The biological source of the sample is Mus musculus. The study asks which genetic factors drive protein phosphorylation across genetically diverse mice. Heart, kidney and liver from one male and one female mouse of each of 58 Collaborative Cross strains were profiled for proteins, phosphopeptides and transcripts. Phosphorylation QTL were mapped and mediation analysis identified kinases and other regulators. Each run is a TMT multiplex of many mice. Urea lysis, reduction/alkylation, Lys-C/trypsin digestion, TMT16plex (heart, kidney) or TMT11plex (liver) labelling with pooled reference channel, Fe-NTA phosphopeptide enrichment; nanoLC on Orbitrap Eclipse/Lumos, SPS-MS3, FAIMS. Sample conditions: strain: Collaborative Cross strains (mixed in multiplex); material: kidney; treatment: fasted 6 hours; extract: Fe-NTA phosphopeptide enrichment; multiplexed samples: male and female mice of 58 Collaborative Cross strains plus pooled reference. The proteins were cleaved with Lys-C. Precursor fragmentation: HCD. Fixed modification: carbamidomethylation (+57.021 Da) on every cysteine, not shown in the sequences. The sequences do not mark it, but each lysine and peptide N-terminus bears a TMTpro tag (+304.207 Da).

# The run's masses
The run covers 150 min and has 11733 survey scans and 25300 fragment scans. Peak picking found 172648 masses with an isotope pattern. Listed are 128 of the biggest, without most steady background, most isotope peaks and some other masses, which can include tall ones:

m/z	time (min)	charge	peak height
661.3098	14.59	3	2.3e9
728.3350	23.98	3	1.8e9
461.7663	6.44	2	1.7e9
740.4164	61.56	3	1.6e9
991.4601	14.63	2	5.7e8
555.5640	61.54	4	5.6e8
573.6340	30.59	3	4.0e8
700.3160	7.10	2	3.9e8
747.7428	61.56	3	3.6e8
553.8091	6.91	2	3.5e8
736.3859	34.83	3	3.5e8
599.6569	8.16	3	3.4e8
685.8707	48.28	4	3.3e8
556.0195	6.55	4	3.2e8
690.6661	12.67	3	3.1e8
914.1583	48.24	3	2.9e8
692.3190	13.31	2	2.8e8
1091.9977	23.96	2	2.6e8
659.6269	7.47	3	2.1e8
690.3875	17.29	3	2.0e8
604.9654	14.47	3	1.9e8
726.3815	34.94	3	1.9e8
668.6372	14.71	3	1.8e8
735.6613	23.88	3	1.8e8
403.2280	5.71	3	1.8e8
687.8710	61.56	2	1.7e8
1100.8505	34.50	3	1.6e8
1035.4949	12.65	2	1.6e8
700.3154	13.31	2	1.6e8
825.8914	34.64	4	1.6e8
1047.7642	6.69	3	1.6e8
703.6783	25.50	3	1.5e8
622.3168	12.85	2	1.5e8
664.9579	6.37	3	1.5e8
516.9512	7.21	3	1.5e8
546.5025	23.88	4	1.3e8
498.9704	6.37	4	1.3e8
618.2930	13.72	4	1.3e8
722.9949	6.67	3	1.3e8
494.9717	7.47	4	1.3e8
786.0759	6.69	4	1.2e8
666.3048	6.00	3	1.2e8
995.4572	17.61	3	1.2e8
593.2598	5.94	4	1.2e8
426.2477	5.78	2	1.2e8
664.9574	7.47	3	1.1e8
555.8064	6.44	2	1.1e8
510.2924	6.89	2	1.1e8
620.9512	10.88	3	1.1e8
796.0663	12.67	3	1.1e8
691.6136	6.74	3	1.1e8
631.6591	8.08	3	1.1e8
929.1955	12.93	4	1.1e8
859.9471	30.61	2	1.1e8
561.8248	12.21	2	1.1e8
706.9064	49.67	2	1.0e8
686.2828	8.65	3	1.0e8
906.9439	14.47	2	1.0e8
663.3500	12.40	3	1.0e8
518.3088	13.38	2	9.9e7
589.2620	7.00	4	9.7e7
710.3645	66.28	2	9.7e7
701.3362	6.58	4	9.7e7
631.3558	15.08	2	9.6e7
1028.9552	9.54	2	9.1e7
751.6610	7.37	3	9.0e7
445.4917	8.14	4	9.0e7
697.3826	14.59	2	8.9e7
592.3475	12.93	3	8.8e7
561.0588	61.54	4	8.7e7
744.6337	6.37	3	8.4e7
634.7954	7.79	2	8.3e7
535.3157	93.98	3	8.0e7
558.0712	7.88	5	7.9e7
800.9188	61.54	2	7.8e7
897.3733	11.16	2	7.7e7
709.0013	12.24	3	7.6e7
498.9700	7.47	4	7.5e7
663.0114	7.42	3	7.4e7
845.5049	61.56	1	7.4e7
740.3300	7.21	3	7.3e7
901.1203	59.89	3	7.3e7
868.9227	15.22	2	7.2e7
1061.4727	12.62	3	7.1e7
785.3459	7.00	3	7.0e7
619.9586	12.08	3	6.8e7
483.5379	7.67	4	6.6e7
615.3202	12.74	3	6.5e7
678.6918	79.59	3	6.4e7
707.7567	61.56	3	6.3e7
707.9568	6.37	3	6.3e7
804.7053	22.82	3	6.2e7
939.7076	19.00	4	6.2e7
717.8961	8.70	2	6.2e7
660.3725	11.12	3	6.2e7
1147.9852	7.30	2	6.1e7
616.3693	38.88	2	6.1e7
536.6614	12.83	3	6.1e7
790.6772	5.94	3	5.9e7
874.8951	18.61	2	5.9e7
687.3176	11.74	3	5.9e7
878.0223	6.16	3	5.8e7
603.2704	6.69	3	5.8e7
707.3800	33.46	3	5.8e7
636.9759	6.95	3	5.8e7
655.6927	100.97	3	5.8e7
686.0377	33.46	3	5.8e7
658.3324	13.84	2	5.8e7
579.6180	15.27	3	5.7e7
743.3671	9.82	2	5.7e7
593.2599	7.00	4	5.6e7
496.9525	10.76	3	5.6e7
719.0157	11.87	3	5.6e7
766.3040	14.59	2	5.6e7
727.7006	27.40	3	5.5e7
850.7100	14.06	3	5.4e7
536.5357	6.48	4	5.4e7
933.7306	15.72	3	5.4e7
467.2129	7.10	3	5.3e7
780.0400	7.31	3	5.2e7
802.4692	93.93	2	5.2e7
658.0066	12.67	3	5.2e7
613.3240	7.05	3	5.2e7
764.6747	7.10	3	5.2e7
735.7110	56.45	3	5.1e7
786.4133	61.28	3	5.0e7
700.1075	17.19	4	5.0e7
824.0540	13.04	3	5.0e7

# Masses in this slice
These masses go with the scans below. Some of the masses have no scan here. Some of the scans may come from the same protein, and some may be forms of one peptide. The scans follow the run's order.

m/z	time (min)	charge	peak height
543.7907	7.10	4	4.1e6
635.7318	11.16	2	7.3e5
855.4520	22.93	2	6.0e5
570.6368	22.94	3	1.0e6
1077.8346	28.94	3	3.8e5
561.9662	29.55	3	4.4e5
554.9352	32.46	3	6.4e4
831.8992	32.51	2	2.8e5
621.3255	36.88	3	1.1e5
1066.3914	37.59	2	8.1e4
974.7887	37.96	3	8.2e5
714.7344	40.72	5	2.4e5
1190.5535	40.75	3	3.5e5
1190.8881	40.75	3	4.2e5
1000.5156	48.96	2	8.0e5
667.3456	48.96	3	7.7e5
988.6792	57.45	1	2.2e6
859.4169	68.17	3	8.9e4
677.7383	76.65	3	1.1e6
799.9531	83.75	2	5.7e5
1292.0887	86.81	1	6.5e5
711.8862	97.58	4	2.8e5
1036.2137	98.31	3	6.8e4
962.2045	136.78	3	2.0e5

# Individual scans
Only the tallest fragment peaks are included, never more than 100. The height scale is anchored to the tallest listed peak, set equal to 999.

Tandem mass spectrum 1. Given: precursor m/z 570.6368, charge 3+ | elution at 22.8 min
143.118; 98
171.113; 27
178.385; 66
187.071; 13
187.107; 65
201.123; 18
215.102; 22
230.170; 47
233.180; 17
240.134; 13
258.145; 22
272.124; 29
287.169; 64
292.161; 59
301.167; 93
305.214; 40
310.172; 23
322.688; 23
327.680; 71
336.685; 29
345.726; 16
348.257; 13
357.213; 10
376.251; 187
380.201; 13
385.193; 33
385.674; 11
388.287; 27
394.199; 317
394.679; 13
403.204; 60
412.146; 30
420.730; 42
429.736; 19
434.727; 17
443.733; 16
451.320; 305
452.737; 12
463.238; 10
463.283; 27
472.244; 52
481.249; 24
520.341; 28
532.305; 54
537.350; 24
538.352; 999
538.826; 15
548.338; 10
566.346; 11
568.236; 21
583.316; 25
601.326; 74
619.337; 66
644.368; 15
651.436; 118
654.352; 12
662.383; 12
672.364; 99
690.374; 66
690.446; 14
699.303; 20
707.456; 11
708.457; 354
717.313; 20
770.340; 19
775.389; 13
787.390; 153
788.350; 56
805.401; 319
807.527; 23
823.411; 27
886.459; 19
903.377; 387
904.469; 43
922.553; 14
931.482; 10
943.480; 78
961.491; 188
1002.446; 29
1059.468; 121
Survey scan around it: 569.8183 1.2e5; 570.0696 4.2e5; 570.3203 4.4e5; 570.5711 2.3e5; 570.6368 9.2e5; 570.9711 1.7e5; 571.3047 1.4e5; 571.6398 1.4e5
Ranked matches:
- ASS[Phospho]SADVGISK - strong
- AS[Phospho]SSADVGISK - very weak
- ASSS[Phospho]ADVGISK - very weak
Source protein: Erbin (Erbin, Q80TH2)
Labelled peaks (top candidate):
538.352	y2
903.377	b6
708.457	y4
805.401	b6-98
451.320	y1
961.491	b8-98
376.251	b1
1059.468	b8
651.436	y3
143.118	internal GI-28
619.337	b4-98
690.374	b5-98
187.107	internal DV-28
788.350	b5
532.305	b3-98
904.469	b7-98
305.214	cleaved tag
272.124	internal DVG
1002.446	b7
520.341	y2-18
463.283	b2
171.113	internal GI
807.527	y5
258.145	internal GIS
215.102	internal DV
699.303	b4-18
717.313	b4
770.340	b5-18
201.123	internal IS
345.726	y4-18(2+)
922.553	y6
690.446	y4-18
240.134	internal GIS-18
348.257	a1
187.071	internal AD
357.213	internal VGIS

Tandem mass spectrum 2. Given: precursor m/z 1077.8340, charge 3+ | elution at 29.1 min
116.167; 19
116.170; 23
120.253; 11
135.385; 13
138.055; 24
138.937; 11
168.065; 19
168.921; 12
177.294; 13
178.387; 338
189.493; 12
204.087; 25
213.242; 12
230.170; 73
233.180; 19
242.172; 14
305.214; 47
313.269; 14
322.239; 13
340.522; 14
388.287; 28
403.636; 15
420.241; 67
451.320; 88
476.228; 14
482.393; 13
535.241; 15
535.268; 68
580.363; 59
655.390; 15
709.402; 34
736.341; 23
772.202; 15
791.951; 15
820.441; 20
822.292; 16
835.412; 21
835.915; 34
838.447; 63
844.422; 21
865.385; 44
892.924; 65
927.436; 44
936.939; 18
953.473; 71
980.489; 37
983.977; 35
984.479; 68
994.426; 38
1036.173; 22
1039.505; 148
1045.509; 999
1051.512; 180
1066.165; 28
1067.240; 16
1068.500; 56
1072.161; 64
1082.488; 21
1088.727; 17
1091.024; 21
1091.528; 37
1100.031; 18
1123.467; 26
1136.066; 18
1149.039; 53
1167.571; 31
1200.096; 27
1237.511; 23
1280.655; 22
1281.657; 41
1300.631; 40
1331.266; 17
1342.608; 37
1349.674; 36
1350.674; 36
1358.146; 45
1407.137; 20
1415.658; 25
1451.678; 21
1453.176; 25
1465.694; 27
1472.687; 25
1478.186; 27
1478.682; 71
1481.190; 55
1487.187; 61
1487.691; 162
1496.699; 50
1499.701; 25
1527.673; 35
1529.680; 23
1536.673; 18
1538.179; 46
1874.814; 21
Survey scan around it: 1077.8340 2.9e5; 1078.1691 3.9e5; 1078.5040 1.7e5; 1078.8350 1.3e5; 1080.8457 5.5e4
Ranked matches:
- DDSNEEENKDS[Phospho]LVDDEEEK - very strong
Source protein: Thioredoxin-related transmembrane protein 4 (Tmx4, Q8C0L0)
Labelled peaks:
451.320	y1
953.473	y5
984.479	b12-98(2+) 13C
535.268	b2
420.241	b1
892.924	b10(2+)
1072.161	precursor-17(3+)
838.447	y4
580.363	y2
1068.500	y6
305.214	cleaved tag
927.436	b11-98(2+)
865.385	b5
994.426	b6
1091.528	b14-98(2+) 13C
1350.674	y9-98 13C
1349.674	y9-98
983.977	b12-98(2+)
709.402	y3
835.915	b9(2+) 13C
1167.571	y7
1123.467	b7
1237.511	b8
736.341	b4
1280.655	y8
1091.024	b14-98(2+)
835.412	b9(2+)
820.441	y4-18

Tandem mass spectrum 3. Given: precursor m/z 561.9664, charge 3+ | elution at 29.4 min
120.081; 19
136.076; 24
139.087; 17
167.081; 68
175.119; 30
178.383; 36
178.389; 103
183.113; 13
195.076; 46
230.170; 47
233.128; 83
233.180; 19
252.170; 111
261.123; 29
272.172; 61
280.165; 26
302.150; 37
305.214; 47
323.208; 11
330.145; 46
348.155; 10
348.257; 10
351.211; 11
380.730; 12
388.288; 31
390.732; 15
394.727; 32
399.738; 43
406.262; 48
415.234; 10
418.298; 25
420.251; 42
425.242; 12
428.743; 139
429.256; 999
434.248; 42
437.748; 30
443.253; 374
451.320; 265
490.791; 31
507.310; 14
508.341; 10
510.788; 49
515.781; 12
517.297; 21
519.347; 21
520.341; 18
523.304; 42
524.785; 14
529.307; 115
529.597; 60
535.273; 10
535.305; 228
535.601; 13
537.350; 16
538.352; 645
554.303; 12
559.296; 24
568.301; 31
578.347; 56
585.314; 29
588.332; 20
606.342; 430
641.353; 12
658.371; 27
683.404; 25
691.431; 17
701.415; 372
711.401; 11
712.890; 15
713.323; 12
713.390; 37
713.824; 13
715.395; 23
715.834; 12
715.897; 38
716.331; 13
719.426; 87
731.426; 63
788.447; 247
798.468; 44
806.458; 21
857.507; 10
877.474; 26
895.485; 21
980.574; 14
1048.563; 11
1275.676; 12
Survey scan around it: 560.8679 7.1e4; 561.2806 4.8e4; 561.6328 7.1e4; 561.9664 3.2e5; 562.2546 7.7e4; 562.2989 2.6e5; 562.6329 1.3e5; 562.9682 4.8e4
Ranked matches:
- TEALS[Phospho]PYSK - very strong
Source protein: Histone-lysine N-methyltransferase 2C (Kmt2c, Q8BRH4)
Labelled peaks:
538.352	y2
606.342	b3
701.415	y3
451.320	y1
788.447	b5-98
535.305	b2
529.307	precursor-98(3+)
719.426	b4
233.128	internal PY-28
578.347	a3
406.262	b1
305.214	cleaved tag
330.145	internal PYS-18
798.468	y4
399.738	y4(2+)
434.248	y5-98(2+)
490.791	y6-98(2+)
261.123	internal PY
683.404	y3-18
136.076	Imm-Y
517.297	b2-18
588.332	b3-18
520.341	y2-18
691.431	a4
390.732	y4-18(2+)
980.574	y6-98
507.310	a2
351.211	y3(2+)
1048.563	b7-98
348.155	internal PYS

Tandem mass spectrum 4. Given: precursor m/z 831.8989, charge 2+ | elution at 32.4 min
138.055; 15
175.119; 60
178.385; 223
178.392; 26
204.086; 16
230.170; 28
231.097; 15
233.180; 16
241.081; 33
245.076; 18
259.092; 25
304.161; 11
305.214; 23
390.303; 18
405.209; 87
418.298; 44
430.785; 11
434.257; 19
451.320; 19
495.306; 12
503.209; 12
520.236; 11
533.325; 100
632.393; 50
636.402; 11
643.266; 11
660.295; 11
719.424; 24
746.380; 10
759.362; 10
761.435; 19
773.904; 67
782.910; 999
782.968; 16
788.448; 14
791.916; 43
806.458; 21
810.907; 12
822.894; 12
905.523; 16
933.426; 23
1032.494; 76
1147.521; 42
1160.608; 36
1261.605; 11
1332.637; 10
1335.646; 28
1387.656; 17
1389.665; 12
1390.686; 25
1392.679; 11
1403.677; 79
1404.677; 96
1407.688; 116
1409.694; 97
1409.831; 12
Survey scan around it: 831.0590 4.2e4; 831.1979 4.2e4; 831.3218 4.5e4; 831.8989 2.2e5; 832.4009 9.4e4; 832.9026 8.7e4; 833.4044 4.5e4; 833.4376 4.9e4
Ranked matches:
- LDVSSVAS[Phospho]DTER - very strong
Source protein: Lipopolysaccharide-responsive and beige-like anchor protein (Lrba, Q9ESE1)
Labelled peaks:
782.910	precursor-98(2+)
533.325	b2
405.209	y3
1032.494	y10-98
175.119	y1
632.393	b3
418.298	b1
1147.521	y11-98
1160.608	b9-98
719.424	b4
305.214	cleaved tag
933.426	y9-98
806.458	b5
390.303	a1
905.523	b6
231.097	internal TE
788.448	b5-18
503.209	y4-17
822.894	precursor-18(2+)
660.295	y6-98
520.236	y4
304.161	y2
759.362	y7-98

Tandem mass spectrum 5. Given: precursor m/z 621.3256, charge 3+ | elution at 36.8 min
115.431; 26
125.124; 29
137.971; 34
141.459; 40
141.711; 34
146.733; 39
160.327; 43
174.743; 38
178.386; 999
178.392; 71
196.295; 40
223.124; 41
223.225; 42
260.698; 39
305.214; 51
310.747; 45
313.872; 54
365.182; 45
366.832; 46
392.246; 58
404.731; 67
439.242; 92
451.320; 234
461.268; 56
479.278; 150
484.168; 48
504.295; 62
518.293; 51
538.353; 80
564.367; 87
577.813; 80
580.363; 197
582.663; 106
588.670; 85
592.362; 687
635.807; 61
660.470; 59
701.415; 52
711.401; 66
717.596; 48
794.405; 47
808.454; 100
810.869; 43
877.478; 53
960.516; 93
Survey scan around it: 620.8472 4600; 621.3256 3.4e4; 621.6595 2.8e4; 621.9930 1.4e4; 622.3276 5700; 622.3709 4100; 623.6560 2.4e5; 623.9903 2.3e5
Ranked matches:
- SSLPPTS[Phospho]PMEK - very strong
Source protein: NHS-like protein 2 (Nhsl2, B1AXH1)
Labelled peaks:
592.362	b3
451.320	y1
580.363	y2
479.278	b2
808.454	y4
439.242	y5-98(2+)
564.367	a3
588.670	precursor-98(3+)
404.731	y4(2+)
711.401	y3
635.807	y8(2+)
392.246	b1
461.268	b2-18
877.478	y5-98
305.214	cleaved tag

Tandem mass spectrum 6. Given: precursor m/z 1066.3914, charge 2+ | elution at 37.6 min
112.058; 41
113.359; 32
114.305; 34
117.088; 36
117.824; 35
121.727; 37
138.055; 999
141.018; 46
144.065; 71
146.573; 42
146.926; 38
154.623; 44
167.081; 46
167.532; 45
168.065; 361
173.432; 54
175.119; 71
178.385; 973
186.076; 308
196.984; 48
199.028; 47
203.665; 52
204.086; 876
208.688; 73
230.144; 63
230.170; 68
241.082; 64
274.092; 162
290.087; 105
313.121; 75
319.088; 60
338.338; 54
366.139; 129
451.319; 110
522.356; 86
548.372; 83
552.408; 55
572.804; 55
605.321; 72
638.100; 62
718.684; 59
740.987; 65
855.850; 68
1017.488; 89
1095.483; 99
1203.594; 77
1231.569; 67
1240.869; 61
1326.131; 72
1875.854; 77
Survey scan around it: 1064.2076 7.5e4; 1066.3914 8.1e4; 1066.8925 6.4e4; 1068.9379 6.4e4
Ranked matches: no reliable match

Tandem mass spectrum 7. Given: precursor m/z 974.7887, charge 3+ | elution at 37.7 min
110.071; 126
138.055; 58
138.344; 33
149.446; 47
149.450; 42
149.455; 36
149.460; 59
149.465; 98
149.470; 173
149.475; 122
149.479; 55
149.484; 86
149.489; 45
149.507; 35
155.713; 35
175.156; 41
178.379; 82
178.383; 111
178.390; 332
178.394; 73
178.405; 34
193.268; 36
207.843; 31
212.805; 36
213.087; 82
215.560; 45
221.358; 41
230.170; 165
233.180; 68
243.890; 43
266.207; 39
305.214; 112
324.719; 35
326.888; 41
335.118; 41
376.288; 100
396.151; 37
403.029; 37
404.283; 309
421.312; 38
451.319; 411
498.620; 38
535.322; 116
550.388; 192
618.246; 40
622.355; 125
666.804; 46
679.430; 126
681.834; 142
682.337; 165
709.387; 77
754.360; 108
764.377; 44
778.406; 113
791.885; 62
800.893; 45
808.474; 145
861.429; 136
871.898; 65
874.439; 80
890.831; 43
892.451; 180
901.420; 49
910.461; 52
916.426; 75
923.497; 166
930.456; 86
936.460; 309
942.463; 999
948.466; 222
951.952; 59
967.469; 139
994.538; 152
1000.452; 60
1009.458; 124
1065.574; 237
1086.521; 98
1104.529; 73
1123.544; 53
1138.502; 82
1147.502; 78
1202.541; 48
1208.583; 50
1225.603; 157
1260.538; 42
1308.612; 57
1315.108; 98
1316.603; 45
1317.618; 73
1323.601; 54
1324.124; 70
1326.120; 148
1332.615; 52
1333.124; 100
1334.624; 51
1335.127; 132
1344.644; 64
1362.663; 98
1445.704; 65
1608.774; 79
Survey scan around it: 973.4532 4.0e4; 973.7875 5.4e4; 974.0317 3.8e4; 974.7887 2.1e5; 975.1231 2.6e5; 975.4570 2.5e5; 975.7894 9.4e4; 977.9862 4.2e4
Ranked matches:
- VMSSS[Phospho]NPDLTGSHCAADEEVK - moderate
- VMSSSNPDLT[Phospho]GSHCAADEEVK - very weak
- VMSSSNPDLTGS[Phospho]HCAADEEVK - very weak
- VMSS[Phospho]SNPDLTGSHCAADEEVK - very weak
Source protein: Dedicator of cytokinesis protein 8 (Dock8, Q8C147)
Labelled peaks (top candidate):
451.319	y1
404.283	b1
1065.574	y7
550.388	y2
892.451	b6-98
923.497	y5
682.337	y9(2+) 13C
1225.603	y8
994.538	y6
808.474	y4
681.834	y9(2+)
679.430	y3
110.071	Imm-H
622.355	b3
535.322	b2
778.406	b5-98
305.214	cleaved tag
376.288	a1
1362.663	y9
709.387	b4
1104.529	b8-98
1344.644	y9-18
1208.583	y8-17

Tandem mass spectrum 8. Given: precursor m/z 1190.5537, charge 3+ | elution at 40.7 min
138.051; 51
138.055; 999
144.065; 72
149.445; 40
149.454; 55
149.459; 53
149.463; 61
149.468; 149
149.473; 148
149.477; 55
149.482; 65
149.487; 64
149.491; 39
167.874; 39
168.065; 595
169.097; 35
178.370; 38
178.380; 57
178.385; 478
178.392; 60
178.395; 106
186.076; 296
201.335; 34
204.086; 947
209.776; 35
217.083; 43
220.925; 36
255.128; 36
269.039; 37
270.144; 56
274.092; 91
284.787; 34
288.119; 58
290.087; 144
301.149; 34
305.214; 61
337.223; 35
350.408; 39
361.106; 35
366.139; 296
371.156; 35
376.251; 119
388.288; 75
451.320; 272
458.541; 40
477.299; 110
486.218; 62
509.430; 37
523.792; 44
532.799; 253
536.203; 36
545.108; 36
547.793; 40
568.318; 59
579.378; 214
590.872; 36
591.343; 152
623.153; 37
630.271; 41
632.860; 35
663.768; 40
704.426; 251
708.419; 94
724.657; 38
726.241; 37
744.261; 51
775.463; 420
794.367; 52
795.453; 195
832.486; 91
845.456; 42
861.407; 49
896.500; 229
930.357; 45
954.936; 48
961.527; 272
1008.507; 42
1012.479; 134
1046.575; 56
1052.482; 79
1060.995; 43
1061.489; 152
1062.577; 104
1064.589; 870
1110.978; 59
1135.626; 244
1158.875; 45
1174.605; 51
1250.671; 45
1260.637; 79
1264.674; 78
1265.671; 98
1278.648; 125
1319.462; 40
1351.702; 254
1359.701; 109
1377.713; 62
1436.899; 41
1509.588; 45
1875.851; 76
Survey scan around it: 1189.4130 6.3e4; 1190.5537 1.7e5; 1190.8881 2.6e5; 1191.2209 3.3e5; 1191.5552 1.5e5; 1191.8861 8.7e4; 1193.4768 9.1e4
Ranked matches:
- ATNLAGETESVS[Phospho]DCADNVSEAPATSEQK - strong
Source protein: Lipopolysaccharide-responsive and beige-like anchor protein (Lrba, Q9ESE1)
Labelled peaks:
1064.589	y7
775.463	b5
961.527	b7
451.320	y1
1351.702	y10
532.799	y7(2+)
704.426	b4
1135.626	y8
896.500	y5
579.378	y2
795.453	y4
591.343	b3
1278.648	b10
376.251	b1
477.299	b2
1359.701	b11-18
1062.577	b8
1265.671	y9 13C
708.419	y3
832.486	b6
1260.637	b10-18
1264.674	y9
1377.713	b11
486.218	internal PATSE
305.214	cleaved tag
568.318	y8(2+)
288.119	internal GET
1046.575	y7-18
270.144	internal PAT
523.792	y7-18(2+)
301.149	internal NVS

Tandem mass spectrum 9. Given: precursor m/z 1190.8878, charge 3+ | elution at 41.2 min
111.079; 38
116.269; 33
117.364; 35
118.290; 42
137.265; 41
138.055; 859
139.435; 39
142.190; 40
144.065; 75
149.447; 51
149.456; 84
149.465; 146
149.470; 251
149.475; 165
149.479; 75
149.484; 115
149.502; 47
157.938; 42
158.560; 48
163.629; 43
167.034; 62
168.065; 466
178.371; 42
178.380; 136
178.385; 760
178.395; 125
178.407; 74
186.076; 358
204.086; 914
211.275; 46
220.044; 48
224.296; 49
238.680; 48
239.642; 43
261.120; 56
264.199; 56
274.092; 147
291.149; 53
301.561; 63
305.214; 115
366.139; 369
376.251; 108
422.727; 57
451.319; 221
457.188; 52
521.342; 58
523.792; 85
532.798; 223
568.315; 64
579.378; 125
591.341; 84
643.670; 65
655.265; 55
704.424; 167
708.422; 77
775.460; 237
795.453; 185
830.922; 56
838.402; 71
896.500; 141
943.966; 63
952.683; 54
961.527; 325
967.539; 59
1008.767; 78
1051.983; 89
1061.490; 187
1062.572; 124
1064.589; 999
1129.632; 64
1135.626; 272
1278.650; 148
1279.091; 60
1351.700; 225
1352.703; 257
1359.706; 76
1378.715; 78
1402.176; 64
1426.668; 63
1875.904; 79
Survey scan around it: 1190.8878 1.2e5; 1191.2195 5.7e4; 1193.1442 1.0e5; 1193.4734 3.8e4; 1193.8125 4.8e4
Ranked matches:
- ATNLAGETESVS[Phospho]DCADNVSEAPATSEQK picked at isotope +1 - moderate
- ATNLAGETES[Phospho]VSDCADNVSEAPATSEQK picked at isotope +1 - very weak
Source protein: Lipopolysaccharide-responsive and beige-like anchor protein (Lrba, Q9ESE1)
Labelled peaks (top candidate):
1064.589	y7
961.527	b7
1135.626	y8
1352.703	y10 13C
775.460	b5
1351.700	y10
532.798	y7(2+)
451.319	y1
795.453	y4
704.424	b4
1278.650	b10
896.500	y5
579.378	y2
1062.572	b8
305.214	cleaved tag
376.251	b1
523.792	y7-18(2+)
591.341	b3
708.422	y3
1359.706	b11-18
568.315	y8(2+)
967.539	y6

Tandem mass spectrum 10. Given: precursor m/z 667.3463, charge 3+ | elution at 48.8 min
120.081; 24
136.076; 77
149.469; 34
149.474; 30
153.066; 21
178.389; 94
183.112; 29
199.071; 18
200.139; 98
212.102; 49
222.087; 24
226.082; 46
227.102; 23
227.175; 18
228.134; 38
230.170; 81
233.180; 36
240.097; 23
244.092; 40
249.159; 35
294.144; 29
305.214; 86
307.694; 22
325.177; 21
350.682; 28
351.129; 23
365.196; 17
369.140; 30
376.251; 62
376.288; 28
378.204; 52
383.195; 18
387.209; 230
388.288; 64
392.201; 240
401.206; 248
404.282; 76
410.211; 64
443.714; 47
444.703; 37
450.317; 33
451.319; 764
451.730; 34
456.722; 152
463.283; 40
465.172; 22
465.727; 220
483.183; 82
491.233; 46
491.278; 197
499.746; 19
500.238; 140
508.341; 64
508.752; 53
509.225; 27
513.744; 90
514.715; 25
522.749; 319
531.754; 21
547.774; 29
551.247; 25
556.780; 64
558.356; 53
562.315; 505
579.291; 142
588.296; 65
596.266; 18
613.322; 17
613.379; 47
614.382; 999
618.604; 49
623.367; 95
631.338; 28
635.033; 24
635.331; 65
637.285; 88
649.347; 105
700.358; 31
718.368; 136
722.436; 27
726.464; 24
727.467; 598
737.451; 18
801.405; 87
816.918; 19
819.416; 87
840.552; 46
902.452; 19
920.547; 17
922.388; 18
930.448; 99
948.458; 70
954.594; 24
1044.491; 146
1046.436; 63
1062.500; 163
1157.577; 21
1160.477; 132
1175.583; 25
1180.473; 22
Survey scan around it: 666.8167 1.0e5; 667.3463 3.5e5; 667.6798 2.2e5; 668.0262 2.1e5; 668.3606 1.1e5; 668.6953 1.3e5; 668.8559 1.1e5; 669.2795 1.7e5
Ranked matches:
- ADASS[Phospho]TENILYK - strong
- ADASST[Phospho]ENILYK - very weak
Source protein: Protein Shroom2 (Shroom2, A2ALU4)
Labelled peaks (top candidate):
614.382	y2
451.319	y1
727.467	y3
562.315	b3
491.278	b2
1062.500	b8-98
718.368	b5-98
1160.477	b8
649.347	b4
200.139	internal NI-28
819.416	b6-98
305.214	cleaved tag
136.076	Imm-Y
948.458	b7-98
1046.436	b7
376.251	b1
226.082	internal EN-18
840.552	y4
244.092	internal EN
463.283	a2
228.134	internal NI
631.338	b4-18
1175.583	b9-98
954.594	y5
307.694	y2(2+)
227.175	internal IL

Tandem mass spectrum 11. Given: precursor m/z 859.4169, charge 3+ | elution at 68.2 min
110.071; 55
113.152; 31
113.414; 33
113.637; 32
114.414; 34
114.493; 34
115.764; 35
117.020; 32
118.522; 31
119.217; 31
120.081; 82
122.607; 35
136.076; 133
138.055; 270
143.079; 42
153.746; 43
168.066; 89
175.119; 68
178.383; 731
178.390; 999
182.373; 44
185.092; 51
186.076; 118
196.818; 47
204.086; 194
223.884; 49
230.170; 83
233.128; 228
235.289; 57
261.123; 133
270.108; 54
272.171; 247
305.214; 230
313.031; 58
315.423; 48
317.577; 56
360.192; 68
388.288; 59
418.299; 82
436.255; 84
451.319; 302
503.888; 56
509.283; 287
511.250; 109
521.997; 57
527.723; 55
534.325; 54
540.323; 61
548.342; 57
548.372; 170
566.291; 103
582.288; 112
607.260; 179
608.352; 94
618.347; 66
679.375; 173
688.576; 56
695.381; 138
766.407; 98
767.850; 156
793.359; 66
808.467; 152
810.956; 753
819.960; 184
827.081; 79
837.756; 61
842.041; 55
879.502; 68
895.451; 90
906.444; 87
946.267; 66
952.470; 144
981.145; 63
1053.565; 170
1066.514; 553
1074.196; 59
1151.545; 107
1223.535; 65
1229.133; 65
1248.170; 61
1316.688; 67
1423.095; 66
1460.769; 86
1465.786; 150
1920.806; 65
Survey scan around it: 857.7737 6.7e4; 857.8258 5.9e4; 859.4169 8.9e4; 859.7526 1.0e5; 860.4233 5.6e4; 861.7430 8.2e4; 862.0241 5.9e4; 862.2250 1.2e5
Ranked matches:
- TCLSEGNPYVSSALSVPAS[Phospho]PR - very strong
Source protein: Pleckstrin homology-like domain family B member 2 (Phldb2, Q8K1N2)
Labelled peaks:
1066.514	b7
509.283	y5-98
272.171	y2
305.214	cleaved tag
607.260	y5
679.375	b3
1053.565	y11-98
808.467	y8-98
952.470	b6
695.381	y7-98
136.076	Imm-Y
1151.545	y11
566.291	b2
766.407	b4
608.352	y6-98
895.451	b5
906.444	y8
175.119	y1
879.502	y9-98
360.192	internal PYV
793.359	y7

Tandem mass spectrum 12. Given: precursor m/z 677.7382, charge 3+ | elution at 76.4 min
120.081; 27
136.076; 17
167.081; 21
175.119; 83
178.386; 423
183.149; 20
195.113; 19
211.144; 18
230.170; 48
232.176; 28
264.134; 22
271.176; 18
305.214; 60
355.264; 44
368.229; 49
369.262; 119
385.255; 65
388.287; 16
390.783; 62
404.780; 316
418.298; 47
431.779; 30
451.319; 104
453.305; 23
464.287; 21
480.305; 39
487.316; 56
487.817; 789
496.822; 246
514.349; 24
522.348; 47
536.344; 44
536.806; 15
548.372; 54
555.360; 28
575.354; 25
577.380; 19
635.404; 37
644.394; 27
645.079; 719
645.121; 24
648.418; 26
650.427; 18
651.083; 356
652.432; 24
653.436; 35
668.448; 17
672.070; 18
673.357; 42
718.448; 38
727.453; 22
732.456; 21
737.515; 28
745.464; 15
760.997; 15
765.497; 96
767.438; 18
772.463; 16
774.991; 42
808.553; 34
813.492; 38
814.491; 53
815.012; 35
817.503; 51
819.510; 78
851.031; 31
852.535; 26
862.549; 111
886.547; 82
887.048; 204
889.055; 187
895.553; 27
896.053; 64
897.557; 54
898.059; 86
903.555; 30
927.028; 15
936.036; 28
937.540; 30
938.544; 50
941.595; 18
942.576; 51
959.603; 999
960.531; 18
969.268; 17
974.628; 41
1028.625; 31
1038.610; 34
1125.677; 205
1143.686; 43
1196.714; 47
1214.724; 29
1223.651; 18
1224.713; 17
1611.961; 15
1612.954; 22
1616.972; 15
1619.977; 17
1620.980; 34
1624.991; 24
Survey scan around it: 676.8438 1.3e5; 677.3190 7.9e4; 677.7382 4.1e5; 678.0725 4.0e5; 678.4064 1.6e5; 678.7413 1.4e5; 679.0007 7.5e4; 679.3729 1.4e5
Ranked matches:
- KAPS[Phospho]PPPLGLPLR - very strong
Source protein: Protein Shroom2 (Shroom2, A2ALU4)
Labelled peaks:
959.603	y9
487.817	b4-98(2+)
645.079	precursor-98(3+)
404.780	b2(2+)
1125.677	y11-98
369.262	b1(2+)
862.549	y8
765.497	y7
175.119	y1
385.255	y3
305.214	cleaved tag
942.576	y9-17
368.229	y3-17
1196.714	y12-98
536.344	b5-98(2+)
774.991	b10-98(2+)
974.628	b4-98
480.305	y9(2+)
718.448	b9-98(2+)
808.553	b2
1028.625	y10-98
431.779	y8(2+)
737.515	b1
555.360	y5
575.354	internal PPPLGL
453.305	b3(2+)
183.149	internal PL-28
195.113	internal PP
211.144	internal PL
271.176	y2-17
767.438	b9(2+)
1223.651	y11
668.448	y6
536.806	b4(2+)

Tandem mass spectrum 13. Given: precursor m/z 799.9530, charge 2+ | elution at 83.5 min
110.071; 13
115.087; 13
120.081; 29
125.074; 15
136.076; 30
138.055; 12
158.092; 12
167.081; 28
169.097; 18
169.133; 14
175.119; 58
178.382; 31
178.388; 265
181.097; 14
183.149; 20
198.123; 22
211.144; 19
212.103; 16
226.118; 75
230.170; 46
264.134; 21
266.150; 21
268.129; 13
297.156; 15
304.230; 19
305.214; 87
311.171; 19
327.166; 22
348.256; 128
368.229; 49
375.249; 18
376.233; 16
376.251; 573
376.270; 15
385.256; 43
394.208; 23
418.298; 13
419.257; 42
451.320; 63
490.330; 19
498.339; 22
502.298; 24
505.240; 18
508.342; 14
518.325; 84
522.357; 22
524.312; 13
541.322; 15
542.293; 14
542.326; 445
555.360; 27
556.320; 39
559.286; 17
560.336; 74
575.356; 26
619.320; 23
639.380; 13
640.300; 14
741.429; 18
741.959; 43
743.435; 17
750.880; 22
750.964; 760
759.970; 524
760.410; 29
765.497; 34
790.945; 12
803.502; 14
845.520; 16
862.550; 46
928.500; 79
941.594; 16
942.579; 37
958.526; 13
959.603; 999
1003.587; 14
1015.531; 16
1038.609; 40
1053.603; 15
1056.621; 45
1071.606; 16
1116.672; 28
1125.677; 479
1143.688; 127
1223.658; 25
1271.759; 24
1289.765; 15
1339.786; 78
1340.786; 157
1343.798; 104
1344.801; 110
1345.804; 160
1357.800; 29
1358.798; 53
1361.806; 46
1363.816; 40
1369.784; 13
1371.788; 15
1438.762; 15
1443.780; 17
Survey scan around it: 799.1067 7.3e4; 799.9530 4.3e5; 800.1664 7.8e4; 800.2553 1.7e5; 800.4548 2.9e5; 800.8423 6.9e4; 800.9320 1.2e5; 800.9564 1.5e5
Compared with scan 12, the neutral mass is about 432.30 Da lighter. Recurring here: scan 12's y1, y3, y5, y7, y8, y9 and y11. Moved by the same mass: scan 12's b2 to 376.251 (b1 here).
Ranked matches:
- APS[Phospho]PPPLGLPLR - very strong
Source protein: Protein Shroom2 (Shroom2, A2ALU4)
Labelled peaks:
959.603	y9
750.964	precursor-98(2+)
376.251	b1
1125.677	y11-98
542.326	b3-98
348.256	a1
305.214	cleaved tag
175.119	y1
368.229	y3-17
862.550	y8
385.256	y3
942.579	y9-17
765.497	y7
1116.672	b9-98
555.360	y5
575.356	internal PPPLGL
1223.658	y11
498.339	y4
183.149	internal PL-28
211.144	internal PL
845.520	y8-17
640.300	b3
1003.587	b8-98
639.380	b4-98
790.945	precursor-18(2+)
158.092	y1-17

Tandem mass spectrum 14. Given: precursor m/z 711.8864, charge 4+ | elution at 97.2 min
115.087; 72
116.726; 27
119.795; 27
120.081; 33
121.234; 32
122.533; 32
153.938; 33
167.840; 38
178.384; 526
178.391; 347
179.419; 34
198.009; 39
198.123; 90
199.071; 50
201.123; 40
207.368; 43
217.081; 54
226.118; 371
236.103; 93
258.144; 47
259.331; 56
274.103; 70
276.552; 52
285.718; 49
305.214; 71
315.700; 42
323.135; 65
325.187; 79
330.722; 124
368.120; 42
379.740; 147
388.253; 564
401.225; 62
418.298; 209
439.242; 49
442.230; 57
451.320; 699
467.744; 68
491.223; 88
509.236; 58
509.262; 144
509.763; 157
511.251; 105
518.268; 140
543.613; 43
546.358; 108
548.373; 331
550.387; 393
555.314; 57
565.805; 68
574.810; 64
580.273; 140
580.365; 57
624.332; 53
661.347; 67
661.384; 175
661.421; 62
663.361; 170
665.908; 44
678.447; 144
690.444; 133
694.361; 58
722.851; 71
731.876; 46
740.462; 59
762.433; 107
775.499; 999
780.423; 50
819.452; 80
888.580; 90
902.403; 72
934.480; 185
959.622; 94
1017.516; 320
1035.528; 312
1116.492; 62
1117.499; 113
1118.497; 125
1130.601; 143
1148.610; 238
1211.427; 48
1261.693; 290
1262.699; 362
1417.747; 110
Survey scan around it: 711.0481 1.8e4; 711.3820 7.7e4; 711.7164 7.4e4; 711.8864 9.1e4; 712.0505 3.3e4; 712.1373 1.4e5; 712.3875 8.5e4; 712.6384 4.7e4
Ranked matches:
- IQDTGDTILSS[Phospho]PSSVALPQVK - weak
- IQDTGDTILSSPS[Phospho]SVALPQVK - very weak
- IQDTGDTILS[Phospho]SPSSVALPQVK - very weak
- IQDTGDTILSSPSS[Phospho]VALPQVK - very weak
Source protein: Glucocorticoid receptor (Nr3c1, P06537)
Labelled peaks (top candidate):
775.499	y4
451.320	y1
388.253	y4(2+)
550.387	y2
226.118	internal PQ
1262.699	b9 13C
1017.516	b7-18
1035.528	b7
1261.693	b9
1148.610	b8
418.298	b1
934.480	b6
661.384	b3
379.740	y4-17(2+)
678.447	y3
1130.601	b8-18
1417.747	b11-98
546.358	b2
762.433	b4
959.622	y6
888.580	y5
198.123	internal PQ-28
819.452	b5
325.187	internal PQV
305.214	cleaved tag
274.103	internal DTG
661.421	y3-17
442.230	internal PSSVA
555.314	internal PSSVAL
217.081	internal DT
199.071	internal DT-18
258.144	internal SVA
368.120	internal LSS[Phospho]
201.123	internal LS

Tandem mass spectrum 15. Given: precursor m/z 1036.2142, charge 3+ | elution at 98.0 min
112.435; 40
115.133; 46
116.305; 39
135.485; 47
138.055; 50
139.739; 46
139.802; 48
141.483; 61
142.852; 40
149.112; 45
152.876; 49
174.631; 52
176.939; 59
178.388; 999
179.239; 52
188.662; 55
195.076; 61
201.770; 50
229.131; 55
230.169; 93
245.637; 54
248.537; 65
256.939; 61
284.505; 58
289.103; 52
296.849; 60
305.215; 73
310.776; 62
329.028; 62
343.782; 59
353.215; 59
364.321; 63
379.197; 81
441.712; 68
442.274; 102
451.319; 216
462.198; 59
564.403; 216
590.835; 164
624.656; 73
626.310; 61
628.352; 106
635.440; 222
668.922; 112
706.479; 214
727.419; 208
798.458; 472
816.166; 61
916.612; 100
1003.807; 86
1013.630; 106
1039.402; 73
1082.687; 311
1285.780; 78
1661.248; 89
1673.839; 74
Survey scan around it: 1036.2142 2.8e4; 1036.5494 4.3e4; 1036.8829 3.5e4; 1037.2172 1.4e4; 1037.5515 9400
Ranked matches:
- HWVAPGGPYSSETPGVPS[Phospho]PIAALK - strong
Source protein: Interferon regulatory factor 2-binding protein 1 (Irf2bp1, Q8R3Y8)
Labelled peaks:
798.458	b4
1082.687	y8-98
635.440	y3
564.403	y2
451.319	y1
706.479	y4
727.419	b3
590.835	y8(2+)
628.352	b2
442.274	b1
916.612	y6
305.215	cleaved tag
353.215	internal PIAA

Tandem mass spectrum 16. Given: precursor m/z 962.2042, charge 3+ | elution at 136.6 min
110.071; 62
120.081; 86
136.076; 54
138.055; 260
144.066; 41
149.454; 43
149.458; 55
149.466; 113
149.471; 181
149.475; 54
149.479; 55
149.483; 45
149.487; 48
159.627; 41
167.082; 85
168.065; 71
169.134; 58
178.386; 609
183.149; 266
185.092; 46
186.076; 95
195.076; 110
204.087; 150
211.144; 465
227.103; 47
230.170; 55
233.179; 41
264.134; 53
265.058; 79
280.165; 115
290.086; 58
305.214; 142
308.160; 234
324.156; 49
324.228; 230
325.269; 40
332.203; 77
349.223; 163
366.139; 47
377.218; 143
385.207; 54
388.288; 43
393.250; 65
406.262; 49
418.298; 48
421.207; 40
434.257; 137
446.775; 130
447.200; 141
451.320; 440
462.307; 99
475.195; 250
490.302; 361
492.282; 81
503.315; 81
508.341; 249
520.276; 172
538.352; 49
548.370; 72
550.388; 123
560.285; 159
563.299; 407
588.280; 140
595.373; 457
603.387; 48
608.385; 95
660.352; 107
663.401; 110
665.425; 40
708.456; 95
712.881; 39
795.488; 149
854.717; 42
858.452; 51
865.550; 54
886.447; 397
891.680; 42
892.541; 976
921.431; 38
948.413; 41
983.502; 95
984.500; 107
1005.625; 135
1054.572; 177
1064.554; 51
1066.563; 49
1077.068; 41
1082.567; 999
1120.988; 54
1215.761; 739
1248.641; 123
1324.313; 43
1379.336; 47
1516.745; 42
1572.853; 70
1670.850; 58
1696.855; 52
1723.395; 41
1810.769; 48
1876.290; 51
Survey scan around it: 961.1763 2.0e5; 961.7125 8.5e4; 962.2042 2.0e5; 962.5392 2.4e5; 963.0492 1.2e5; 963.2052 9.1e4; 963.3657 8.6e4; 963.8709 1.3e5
Ranked matches:
- EEPPEPVPS[Phospho]PIIPILPSISGK - very strong
Source protein: Histone-lysine N-methyltransferase 2C (Kmt2c, Q8BRH4)
Labelled peaks:
1082.567	b7
892.541	y6
1215.761	y9
211.144	internal PI
595.373	y3
451.320	y1
563.299	b2
886.447	b5
183.149	internal PI-28
475.195	internal PS[Phospho]PI
508.341	y2
324.228	internal PII
1054.572	a7
520.276	internal PPEPV
795.488	y5
305.214	cleaved tag
588.280	internal PS[Phospho]PII
434.257	b1
1005.625	y7
446.775	y6(2+)
1248.641	b9-98
984.500	b6 13C
660.352	b3
608.385	y9(2+)
983.502	b6
708.456	y4
167.082	internal PS-18
503.315	y7(2+)
265.058	internal PS[Phospho]
385.207	internal PSIS
1064.554	b7-18
858.452	a5
324.156	internal EPP
406.262	a1
227.103	internal EP
185.092	internal PS
421.207	internal PPEP

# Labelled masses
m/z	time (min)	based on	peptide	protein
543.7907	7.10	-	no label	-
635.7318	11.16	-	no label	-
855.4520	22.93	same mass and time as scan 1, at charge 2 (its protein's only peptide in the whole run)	ASS[Phospho]SADVGISK (site uncertain)	Erbin (rests on one peptide)
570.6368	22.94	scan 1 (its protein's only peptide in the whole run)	ASS[Phospho]SADVGISK (site uncertain)	Erbin (rests on one peptide)
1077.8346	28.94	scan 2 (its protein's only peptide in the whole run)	DDSNEEENKDS[Phospho]LVDDEEEK	Tmx4 (rests on one peptide)
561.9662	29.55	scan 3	TEALS[Phospho]PYSK	Kmt2c
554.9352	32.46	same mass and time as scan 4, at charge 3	LDVSSVAS[Phospho]DTER	Lrba
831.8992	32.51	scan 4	LDVSSVAS[Phospho]DTER	Lrba
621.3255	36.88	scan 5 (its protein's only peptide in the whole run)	SSLPPTS[Phospho]PMEK	Nhsl2 (rests on one peptide)
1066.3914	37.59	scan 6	no label	-
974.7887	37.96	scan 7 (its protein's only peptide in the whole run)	VMSSS[Phospho]NPDLTGSHCAADEEVK (site uncertain)	Dock8 (rests on one peptide)
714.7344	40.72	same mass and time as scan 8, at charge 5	ATNLAGETESVS[Phospho]DCADNVSEAPATSEQK	Lrba
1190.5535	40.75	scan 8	ATNLAGETESVS[Phospho]DCADNVSEAPATSEQK	Lrba
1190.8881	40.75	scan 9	ATNLAGETESVS[Phospho]DCADNVSEAPATSEQK picked at isotope +1 (site uncertain)	Lrba
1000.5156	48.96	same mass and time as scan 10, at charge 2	ADASS[Phospho]TENILYK (site uncertain)	Shroom2
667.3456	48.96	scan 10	ADASS[Phospho]TENILYK (site uncertain)	Shroom2
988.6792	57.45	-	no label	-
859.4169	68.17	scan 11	TCLSEGNPYVSSALSVPAS[Phospho]PR	Phldb2
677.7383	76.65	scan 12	KAPS[Phospho]PPPLGLPLR	Shroom2
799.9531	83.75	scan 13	APS[Phospho]PPPLGLPLR	Shroom2
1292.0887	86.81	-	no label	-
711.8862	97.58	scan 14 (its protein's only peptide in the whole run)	IQDTGDTILSS[Phospho]PSSVALPQVK (site uncertain)	Nr3c1 (rests on one peptide)
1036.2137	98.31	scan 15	HWVAPGGPYSSETPGVPS[Phospho]PIAALK	Irf2bp1
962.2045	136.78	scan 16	EEPPEPVPS[Phospho]PIIPILPSISGK	Kmt2c

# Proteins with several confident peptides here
- Scans 3 and 16: 2 peptides of Histone-lysine N-methyltransferase 2C (Kmt2c, Q8BRH4). These scans cover residues 2818-2826 and 4019-4039 of its 4903 residues.
- Scans 4, 8 and 9: 2 peptides of Lipopolysaccharide-responsive and beige-like anchor protein (Lrba, Q9ESE1). These scans cover residues 1210-1237 and 1241-1252 of its 2856 residues.
- Scans 10, 12 and 13: 3 peptides of Protein Shroom2 (Shroom2, A2ALU4). These scans cover residues 232-243 and 315-327 of its 1481 residues.